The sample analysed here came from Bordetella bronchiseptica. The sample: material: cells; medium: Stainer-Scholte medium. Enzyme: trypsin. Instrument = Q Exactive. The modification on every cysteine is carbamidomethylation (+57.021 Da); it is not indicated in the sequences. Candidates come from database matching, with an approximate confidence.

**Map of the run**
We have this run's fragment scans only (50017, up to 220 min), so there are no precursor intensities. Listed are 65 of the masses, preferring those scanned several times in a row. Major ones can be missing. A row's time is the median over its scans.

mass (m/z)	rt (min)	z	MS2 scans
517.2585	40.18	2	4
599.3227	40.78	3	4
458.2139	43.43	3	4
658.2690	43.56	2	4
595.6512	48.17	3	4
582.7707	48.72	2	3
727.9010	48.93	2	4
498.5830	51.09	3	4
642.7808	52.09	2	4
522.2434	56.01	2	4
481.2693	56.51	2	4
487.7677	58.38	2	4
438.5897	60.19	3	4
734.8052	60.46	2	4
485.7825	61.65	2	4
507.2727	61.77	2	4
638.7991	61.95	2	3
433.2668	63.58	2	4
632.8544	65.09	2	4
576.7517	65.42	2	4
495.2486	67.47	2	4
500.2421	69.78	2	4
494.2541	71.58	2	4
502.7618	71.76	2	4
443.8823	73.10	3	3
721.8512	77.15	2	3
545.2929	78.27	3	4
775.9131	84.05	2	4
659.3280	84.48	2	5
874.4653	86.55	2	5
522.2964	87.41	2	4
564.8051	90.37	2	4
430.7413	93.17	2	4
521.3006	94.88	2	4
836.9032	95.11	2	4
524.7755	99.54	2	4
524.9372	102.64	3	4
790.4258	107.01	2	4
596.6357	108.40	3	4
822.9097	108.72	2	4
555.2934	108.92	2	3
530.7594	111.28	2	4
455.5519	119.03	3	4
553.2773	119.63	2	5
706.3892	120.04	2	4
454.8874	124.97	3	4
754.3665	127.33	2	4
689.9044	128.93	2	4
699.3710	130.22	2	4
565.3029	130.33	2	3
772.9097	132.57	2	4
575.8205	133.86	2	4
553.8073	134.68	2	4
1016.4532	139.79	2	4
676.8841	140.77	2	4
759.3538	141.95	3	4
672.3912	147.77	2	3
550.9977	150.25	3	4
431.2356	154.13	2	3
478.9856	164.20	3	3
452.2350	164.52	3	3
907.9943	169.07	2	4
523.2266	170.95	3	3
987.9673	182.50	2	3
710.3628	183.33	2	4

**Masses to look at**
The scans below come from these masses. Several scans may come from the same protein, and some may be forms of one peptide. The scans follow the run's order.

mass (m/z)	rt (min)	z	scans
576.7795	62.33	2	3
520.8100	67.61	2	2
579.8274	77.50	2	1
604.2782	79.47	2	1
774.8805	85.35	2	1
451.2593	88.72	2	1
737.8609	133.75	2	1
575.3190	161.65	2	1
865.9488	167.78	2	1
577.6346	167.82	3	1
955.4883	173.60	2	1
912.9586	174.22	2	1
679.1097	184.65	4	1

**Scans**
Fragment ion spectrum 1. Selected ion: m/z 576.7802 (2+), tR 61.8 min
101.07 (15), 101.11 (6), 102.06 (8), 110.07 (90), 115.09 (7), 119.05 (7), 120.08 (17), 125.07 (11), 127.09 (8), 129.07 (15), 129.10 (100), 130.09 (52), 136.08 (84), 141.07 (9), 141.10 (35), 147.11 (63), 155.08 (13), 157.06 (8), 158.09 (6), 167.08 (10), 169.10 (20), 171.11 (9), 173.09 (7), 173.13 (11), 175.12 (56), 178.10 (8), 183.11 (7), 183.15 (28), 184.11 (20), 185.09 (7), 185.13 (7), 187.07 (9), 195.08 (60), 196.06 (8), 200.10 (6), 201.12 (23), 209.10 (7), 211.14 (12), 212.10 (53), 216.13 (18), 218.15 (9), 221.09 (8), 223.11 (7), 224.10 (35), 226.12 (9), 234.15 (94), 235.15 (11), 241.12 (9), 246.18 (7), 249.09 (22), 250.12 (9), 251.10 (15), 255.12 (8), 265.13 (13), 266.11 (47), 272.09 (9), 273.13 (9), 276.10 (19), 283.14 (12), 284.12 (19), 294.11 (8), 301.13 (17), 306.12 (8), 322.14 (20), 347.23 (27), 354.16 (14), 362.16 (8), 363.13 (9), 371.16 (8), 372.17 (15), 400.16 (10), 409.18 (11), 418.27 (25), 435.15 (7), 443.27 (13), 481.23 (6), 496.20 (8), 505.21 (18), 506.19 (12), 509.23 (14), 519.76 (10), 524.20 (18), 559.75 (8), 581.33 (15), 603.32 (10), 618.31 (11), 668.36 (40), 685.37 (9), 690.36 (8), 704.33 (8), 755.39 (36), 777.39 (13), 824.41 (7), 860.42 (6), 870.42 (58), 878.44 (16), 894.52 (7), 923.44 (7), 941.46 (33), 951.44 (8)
Proposed sequence: unidentified

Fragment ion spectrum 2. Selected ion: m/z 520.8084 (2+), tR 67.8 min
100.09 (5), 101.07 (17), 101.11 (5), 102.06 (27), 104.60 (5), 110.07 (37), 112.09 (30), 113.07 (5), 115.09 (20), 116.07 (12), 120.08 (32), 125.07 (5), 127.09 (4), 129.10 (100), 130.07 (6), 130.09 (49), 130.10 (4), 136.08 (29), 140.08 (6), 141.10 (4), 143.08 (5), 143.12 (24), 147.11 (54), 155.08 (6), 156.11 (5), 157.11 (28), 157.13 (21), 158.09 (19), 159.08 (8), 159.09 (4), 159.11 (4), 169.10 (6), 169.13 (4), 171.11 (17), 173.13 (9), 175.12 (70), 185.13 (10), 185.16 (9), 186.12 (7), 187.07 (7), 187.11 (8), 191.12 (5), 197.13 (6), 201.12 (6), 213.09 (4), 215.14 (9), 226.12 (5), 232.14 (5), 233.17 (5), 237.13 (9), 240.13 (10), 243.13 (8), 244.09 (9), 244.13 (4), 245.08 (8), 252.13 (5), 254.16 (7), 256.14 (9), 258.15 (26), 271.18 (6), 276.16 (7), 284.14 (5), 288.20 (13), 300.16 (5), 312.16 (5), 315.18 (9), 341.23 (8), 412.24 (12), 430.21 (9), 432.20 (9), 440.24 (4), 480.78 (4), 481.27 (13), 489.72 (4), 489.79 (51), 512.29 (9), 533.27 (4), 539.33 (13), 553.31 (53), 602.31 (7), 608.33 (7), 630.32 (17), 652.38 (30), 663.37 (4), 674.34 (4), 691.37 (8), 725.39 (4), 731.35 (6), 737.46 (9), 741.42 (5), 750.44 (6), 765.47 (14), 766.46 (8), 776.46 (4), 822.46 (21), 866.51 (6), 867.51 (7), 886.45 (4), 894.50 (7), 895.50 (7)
Proposed sequence: AIRPDVLEK
Probability: 99%
Source protein: Acetoacetyl-CoA reductase (phbB, A0ABR4RDS3)
Ions assigned:
y1-H2O 129.10
y1 147.11
b5 553.31
y1-NH3 130.09
b6 652.38
immonium R-NH3 112.09
immonium E 102.06
y2-H2O 258.15
a2 157.13
b7 765.47
b2 185.13
b3 341.23
b8 isotope 895.50
b8 894.50
y2 276.16
a8 866.51
int PDV 312.16
immonium K 101.11

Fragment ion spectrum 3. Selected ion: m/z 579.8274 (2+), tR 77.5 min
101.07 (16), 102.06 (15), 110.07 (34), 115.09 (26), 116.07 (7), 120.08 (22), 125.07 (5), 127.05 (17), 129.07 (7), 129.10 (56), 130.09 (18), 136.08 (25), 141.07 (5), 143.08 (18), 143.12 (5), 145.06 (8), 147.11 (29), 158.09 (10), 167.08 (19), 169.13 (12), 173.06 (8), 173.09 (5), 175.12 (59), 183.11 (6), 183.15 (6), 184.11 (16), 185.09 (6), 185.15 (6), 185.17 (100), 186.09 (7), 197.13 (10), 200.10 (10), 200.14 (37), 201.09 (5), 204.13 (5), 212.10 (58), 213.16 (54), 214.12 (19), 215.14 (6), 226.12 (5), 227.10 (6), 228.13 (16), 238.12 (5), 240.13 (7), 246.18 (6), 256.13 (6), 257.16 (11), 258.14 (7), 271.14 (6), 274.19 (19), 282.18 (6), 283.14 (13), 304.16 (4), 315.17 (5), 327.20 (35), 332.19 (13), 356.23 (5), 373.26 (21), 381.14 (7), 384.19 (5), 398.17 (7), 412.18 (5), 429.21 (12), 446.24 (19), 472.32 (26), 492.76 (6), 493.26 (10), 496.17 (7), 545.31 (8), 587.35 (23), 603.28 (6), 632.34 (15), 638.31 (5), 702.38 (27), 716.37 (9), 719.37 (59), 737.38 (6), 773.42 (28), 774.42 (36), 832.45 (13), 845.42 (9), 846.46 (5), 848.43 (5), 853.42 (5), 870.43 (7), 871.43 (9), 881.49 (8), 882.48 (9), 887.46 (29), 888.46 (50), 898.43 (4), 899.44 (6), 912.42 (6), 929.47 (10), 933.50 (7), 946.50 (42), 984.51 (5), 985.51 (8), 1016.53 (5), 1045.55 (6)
Proposed sequence: IVNISSVNGQK
Probability: 99%
Source protein: Acetoacetyl-CoA reductase (phbB, A0ABR4RDS3)
Ions assigned:
a2 185.17
y7 719.37
y1-H2O 129.10
b2 213.16
y9 946.50
b3 327.20
y1 147.11
y4 446.24
y1-NH3 130.09
immonium Q 101.07
y6 632.34
y3 332.19
y8 832.45
y4-NH3 429.21
y2-H2O 257.16
y9-NH3 929.47
y5 545.31
y2-NH3 258.14
int VNG 271.14
y3-NH3 315.17

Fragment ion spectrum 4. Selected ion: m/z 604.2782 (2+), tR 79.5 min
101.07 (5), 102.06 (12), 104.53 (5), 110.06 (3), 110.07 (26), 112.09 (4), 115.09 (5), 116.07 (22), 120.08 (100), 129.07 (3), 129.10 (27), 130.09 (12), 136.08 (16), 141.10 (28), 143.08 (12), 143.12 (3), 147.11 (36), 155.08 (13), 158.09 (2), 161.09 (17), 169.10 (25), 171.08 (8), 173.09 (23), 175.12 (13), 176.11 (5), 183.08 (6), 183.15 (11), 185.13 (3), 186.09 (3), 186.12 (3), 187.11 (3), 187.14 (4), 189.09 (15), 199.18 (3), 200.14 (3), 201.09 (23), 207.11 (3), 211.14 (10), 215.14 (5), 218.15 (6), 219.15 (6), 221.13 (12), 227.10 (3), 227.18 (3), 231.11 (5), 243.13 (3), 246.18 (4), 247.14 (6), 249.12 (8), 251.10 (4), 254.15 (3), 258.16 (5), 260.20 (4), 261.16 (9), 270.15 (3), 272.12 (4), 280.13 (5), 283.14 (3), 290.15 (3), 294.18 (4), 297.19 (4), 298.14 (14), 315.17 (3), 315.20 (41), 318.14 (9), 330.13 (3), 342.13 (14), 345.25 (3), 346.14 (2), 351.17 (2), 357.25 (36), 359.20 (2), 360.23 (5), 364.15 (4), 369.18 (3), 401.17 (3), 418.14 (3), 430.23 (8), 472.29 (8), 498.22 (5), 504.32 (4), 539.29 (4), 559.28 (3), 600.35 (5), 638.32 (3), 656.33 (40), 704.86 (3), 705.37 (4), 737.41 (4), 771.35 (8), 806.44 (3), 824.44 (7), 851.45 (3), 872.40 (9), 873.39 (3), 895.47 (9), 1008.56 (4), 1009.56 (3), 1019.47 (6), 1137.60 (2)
Proposed sequence: STFTDPEDPAK
Probability: 99%
Source protein: ABC transporter, quaternary amine uptake transporter family, substrate-binding protein (L490_3570, A0ABR4RJZ0)
Ions assigned:
immonium F 120.08
y3 315.20
y6 656.33
y1 147.11
y1-H2O 129.10
a2 161.09
b2 189.09
int DPE 342.13
immonium E 102.06
y1-NH3 130.09
y8 872.40
b3-H2O 318.14
b2-H2O 171.08
y7 771.35
y4 430.23
y2 218.15
y9 1019.47
int FTD 364.15
y3-H2O 297.19
y2-H2O 200.14
y5 559.28
y6-H2O 638.32
int FTD-H2O 346.14

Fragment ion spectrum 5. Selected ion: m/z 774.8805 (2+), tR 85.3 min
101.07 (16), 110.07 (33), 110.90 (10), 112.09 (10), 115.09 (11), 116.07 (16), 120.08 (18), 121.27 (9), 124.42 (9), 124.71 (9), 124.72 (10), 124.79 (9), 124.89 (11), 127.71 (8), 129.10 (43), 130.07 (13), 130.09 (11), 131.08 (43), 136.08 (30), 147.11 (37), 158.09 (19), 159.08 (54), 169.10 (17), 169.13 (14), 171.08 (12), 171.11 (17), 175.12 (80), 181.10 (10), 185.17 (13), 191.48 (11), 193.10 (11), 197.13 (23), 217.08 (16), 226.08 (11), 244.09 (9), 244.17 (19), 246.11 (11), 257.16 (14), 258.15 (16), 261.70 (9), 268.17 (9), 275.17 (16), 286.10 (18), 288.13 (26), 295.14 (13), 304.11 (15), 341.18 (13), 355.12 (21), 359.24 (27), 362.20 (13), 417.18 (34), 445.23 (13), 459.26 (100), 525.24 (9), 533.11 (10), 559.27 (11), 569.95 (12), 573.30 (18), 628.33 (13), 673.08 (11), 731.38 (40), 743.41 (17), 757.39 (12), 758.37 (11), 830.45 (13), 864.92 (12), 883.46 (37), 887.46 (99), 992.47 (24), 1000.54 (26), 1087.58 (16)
Proposed sequence: SASDTSIGSGLNPSQK
Probability: 99%
Source protein: ATP-dependent DNA helicase Rep (rep, A0ABR4RLC9)
Ions assigned:
y4 459.26
y9 887.46
b2 159.08
y1-H2O 129.10
a2 131.08
y1 147.11
y10 1000.54
int SDT-H2O 286.10
y5 573.30
y7 743.41
y11 1087.58
y2 275.17
immonium Q 101.07
y2-NH3 258.15
int SDT 304.11
y2-H2O 257.16
y3 362.20
y8 830.45
y1-NH3 130.09
b3 246.11

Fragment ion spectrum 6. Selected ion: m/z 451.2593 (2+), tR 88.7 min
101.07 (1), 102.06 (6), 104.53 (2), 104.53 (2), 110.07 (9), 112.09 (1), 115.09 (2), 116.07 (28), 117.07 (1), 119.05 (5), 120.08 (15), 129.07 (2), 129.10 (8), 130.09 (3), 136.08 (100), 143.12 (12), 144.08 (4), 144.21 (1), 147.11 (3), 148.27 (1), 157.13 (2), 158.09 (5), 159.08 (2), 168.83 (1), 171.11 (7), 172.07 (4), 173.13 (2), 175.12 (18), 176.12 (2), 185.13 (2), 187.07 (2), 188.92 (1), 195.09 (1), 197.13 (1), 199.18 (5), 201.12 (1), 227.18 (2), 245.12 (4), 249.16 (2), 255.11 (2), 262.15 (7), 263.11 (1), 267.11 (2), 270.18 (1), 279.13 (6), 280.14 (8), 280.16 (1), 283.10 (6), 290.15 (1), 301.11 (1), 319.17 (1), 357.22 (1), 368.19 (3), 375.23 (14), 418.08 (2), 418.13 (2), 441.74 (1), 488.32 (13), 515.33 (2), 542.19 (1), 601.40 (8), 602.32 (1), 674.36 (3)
Proposed sequence: unassigned

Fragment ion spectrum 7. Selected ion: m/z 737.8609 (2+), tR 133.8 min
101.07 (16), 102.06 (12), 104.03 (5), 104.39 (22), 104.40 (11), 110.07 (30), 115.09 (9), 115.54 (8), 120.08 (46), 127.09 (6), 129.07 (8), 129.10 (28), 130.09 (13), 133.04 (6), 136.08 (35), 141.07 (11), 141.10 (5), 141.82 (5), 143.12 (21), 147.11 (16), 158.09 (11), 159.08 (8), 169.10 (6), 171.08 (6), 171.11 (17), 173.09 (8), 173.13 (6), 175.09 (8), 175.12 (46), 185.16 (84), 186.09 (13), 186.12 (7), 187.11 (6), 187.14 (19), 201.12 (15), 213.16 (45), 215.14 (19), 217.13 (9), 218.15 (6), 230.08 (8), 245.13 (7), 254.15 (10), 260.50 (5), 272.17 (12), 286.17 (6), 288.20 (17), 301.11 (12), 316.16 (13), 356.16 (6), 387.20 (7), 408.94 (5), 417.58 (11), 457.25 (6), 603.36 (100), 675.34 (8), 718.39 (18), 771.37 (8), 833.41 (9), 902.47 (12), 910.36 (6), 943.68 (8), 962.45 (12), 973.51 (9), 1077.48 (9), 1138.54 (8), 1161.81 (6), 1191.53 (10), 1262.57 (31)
Proposed sequence: LVANDEDDPAFIR
Probability: 99%
Source protein: ATP-dependent DNA helicase Rep (rep, A0ABR4RLC9)
Ions assigned:
y5 603.36
a2 185.16
immonium F 120.08
y1 175.12
b2 213.16
y11 1262.57
int VA-CO 143.12
y6 718.39
int VA 171.11
y2 288.20
int AN 186.09
int PAF 316.16
immonium E 102.06
int AND 301.11
y8 962.45
y1-NH3 158.09
y10 1191.53
y9 1077.48
y7 833.41
int ND 230.08
int PA 169.10
int PA-CO 141.10

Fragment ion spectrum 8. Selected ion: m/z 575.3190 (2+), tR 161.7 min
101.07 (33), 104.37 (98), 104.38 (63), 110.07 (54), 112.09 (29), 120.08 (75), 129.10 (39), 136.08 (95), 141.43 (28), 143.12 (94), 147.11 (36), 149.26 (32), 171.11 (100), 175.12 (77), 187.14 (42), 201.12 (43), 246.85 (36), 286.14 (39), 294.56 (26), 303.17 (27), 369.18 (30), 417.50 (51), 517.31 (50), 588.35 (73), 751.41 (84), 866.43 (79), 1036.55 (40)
Proposed sequence: LGLDYATLAGR
Probability: 99%
Source protein: CoA-transferase family III protein (L490_0097, A0ABR4RL65)
Ions assigned:
b2 171.11
immonium Y 136.08
a2 143.12
y7 751.41
y8 866.43
y1 175.12
y6 588.35
y5 517.31
y10 1036.55
int GLD 286.14
immonium R-NH3 112.09
y3 303.17

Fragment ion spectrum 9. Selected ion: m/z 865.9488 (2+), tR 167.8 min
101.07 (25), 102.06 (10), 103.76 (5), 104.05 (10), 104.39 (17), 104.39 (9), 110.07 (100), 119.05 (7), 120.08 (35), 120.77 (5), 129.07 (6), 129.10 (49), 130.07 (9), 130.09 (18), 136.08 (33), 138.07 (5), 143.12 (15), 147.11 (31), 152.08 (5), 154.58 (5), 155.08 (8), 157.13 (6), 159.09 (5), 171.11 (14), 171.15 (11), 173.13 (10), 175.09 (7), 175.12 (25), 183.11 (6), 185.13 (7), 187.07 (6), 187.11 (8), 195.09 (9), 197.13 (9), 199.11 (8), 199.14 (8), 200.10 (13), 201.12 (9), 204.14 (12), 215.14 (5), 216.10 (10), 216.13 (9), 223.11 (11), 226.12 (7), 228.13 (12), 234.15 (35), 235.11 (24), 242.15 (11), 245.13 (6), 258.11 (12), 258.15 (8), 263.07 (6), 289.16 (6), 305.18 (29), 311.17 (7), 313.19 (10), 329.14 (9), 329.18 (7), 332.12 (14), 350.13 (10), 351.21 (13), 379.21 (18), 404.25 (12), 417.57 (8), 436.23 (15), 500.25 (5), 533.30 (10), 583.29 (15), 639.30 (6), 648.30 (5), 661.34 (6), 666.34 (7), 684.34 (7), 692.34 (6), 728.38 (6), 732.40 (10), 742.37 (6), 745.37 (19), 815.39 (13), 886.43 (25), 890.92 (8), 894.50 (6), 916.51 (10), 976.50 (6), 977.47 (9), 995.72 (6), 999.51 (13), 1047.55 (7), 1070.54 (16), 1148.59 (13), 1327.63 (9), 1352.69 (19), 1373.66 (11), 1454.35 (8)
Proposed sequence: AGIHGFTMALAQEVASK
Probability: 99%
Source protein: Acetoacetyl-CoA reductase (phbB, A0ABR4RDS3)
Ions assigned:
immonium H 110.07
y1-H2O 129.10
immonium F 120.08
y2 234.15
y1 147.11
y3 305.18
a2 101.07
b9 886.43
y13 1352.69
y14++ 745.37
y1-NH3 130.09
b4 379.21
b11 1070.54
b6 583.29
int GI-CO 143.12
b5 436.23
int GI 171.11
y11 1148.59
b10 999.51
b8 815.39
a4 351.21
int AQ 200.10
y4 404.25
int QE 258.11
b3 242.15
immonium M 104.05
y7 732.40
immonium E 102.06
y5 533.30
int LAQ 313.19
y9 916.51
int HG 195.09
b13 1327.63
int AQE 329.14
y2-H2O 216.13
int VAS 258.15
int AL 185.13
b7-H2O 666.34
b7 684.34
y10 1047.55
y6 661.34
b2 129.07
int AL-CO 157.13
b10++ 500.25

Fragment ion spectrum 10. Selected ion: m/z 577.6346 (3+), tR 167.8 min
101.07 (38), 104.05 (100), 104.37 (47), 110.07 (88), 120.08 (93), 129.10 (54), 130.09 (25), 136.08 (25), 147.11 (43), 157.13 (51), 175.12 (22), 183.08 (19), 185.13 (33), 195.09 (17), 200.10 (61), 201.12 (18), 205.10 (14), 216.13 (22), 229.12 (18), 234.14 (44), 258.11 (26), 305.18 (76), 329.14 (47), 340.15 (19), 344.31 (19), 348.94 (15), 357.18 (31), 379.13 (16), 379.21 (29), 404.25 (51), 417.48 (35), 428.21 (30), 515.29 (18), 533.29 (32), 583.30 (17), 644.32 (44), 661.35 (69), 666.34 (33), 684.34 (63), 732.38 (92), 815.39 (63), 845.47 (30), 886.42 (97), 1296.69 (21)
Same neutral mass as scan 9, in a different charge state and at about the same time. Shared peaks include that scan's b9, y1, y2, y3, y4, y5, y6 and y7.
Proposed sequence: AGIHGFTMALAQEVASK
Probability: 99%
Source protein: Acetoacetyl-CoA reductase (phbB, A0ABR4RDS3)
Ions assigned:
immonium M 104.05
b9 886.42
immonium F 120.08
y7 732.38
immonium H 110.07
y3 305.18
y6 661.35
b8 815.39
b7 684.34
int AQ 200.10
y1-H2O 129.10
int AL-CO 157.13
y4 404.25
int AQE 329.14
y2 234.14
y6-NH3 644.32
y1 147.11
a2 101.07
int AL 185.13
b7-H2O 666.34
y5 533.29
int AQEV 428.21
y8 845.47
b4 379.21
int QE 258.11
y1-NH3 130.09
y2-H2O 216.13
y5-H2O 515.29
int EV-CO 201.12
int EV 229.12
int HG 195.09
b6 583.30
int GF 205.10

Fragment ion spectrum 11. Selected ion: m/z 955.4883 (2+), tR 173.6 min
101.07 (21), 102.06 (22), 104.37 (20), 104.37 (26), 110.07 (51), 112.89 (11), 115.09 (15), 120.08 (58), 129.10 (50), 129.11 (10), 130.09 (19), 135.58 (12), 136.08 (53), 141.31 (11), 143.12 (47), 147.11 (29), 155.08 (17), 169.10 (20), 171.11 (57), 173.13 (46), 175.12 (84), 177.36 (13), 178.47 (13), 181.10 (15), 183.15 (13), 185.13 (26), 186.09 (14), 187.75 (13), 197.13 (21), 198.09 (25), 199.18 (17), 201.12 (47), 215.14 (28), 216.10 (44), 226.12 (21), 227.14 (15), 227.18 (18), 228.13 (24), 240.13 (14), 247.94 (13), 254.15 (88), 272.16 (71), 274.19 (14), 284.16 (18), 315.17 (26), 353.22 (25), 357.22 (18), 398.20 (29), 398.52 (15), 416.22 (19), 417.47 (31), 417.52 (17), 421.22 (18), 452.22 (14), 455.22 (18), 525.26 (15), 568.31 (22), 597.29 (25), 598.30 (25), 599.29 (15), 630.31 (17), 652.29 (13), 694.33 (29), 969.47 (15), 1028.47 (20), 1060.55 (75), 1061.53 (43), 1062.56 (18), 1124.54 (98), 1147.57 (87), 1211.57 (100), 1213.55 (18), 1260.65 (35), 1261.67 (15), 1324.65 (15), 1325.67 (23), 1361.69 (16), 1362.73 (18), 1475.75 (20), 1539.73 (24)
Proposed sequence: GITVNTISPGYIGTDM[+15.9949]VR
Probability: 99%
Source protein: Acetoacetyl-CoA reductase (phbB, A0ABR4RDS3)
Ions assigned:
y11 1211.57
y10 1124.54
b3-H2O 254.15
y11-CH4SO 1147.57
y1 175.12
y10-CH4SO 1060.55
b3 272.16
b2 171.11
immonium Y 136.08
a2 143.12
y12-CH4SO 1260.65
int TVN 315.17
y11-H2O++ 597.29
b4-H2O 353.22
y12 isotope 1325.67
b6-H2O 568.31
y14-CH4SO 1475.75
int TVNT 416.22
y3 421.22
y3-CH4SO 357.22
y12 1324.65
y2 274.19
immonium R 129.11

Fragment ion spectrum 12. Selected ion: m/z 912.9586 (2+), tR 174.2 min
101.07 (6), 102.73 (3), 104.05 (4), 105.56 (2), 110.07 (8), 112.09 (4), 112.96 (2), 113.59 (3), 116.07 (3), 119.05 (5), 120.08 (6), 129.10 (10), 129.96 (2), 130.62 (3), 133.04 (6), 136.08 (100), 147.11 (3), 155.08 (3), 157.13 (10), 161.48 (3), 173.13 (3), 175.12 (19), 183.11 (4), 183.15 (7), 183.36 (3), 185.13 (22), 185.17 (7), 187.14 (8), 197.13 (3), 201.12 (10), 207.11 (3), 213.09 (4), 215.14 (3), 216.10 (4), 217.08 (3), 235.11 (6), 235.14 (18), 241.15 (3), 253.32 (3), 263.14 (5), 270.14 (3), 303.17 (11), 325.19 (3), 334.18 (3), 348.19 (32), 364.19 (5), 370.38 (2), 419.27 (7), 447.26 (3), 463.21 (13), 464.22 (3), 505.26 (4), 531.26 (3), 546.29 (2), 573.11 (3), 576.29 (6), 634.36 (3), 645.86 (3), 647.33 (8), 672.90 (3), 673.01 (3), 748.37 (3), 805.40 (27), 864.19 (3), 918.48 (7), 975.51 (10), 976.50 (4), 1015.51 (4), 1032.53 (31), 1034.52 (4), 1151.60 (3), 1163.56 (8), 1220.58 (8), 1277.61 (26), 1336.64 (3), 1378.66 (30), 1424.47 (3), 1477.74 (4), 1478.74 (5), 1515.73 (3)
Proposed sequence: LAYVTGGMGGIGTAICQR
Probability: 99%
Source protein: Acetoacetyl-CoA reductase (phbB, A0ABR4RDS3)
Ions assigned:
immonium Y 136.08
b3 348.19
y10 1032.53
y14 1378.66
y7 805.40
y13 1277.61
b2 185.13
y1 175.12
int YV-CO 235.14
y3 463.21
y9 975.51
int VT 201.12
a2 157.13
y12 1220.58
y11 1163.56
y5 647.33
a4 419.27
y8 918.48
int AY 235.11
immonium C(cam) 133.04
immonium Q 101.07
y4 576.29
int YV 263.14
int YVT 364.19
int TGG 216.10
immonium R-NH3 112.09
y10-NH3 1015.51
int VT-H2O 183.11
immonium M 104.05
b4 447.26
int AY-CO 207.11
int VT-CO 173.13
y6 748.37

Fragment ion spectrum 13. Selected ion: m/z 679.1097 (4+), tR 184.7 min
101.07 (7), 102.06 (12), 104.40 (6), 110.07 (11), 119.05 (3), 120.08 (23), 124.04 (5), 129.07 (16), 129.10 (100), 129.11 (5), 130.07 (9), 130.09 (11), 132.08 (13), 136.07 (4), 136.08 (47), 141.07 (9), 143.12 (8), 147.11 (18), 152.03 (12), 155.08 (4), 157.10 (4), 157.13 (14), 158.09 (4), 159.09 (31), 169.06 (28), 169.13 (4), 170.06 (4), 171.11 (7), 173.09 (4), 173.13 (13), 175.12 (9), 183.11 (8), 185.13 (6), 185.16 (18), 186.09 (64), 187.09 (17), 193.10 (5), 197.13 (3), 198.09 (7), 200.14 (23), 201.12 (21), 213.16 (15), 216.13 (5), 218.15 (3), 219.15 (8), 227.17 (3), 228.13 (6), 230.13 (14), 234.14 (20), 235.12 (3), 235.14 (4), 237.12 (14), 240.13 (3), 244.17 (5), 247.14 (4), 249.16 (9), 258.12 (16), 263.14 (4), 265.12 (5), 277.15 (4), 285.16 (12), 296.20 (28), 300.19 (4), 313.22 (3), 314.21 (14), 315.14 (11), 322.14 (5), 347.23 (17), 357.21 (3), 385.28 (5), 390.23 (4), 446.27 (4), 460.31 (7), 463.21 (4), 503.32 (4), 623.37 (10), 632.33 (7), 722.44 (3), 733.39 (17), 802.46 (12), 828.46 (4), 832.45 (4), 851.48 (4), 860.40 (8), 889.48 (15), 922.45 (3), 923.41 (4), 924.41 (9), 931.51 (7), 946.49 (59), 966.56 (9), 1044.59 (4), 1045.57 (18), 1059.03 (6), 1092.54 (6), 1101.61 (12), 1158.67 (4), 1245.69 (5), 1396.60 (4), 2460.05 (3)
Relative to scan 3, this peptide measures about 1554.77 Da heavier. Shared peaks include scan 3's y1, y6, y8 and y9.
Proposed sequence: QVLDGMVERQWGRIVNISSVNGQK
Probability: 90%
Source protein: Acetoacetyl-CoA reductase (phbB, A0ABR4RDS3)
Ions assigned:
y1-H2O 129.10
y9 946.49
immonium W 159.09
a2 200.14
y10 1045.57
y1 147.11
immonium E 102.06
y1-NH3 130.09
y6 632.33
a1 101.07
b2 228.13
immonium R 129.11
y8 832.45
y11 1158.67
a3 313.22

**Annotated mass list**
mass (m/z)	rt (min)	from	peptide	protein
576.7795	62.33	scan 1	unassigned	-
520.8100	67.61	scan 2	AIRPDVLEK	phbB
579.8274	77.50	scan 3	IVNISSVNGQK	phbB
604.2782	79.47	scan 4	STFTDPEDPAK	ABC transporter, quaternary amine uptake transporter family, substrate-binding protein (A0ABR4RJZ0)
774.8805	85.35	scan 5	SASDTSIGSGLNPSQK	rep
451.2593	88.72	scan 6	unassigned	-
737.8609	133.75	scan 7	LVANDEDDPAFIR	rep
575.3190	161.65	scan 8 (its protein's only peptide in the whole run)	LGLDYATLAGR	CoA-transferase family III protein (A0ABR4RL65) (rests on one peptide)
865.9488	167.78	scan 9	AGIHGFTMALAQEVASK	phbB
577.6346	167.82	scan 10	AGIHGFTMALAQEVASK	phbB
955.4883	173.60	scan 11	GITVNTISPGYIGTDM[+15.9949]VR	phbB
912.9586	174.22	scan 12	LAYVTGGMGGIGTAICQR	phbB
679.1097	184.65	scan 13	QVLDGMVERQWGRIVNISSVNGQK	phbB

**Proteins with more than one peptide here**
- Scans 2, 3, 9, 10, 11, 12 and 13: 6 peptides of Acetoacetyl-CoA reductase (phbB, A0ABR4RDS3). These scans cover residues 5-22, 121-144 and 157-200 of its 245 residues.
- Scans 5 and 7: 2 peptides of ATP-dependent DNA helicase Rep (rep, A0ABR4RLC9). These scans cover residues 2-17 and 398-410 of its 689 residues.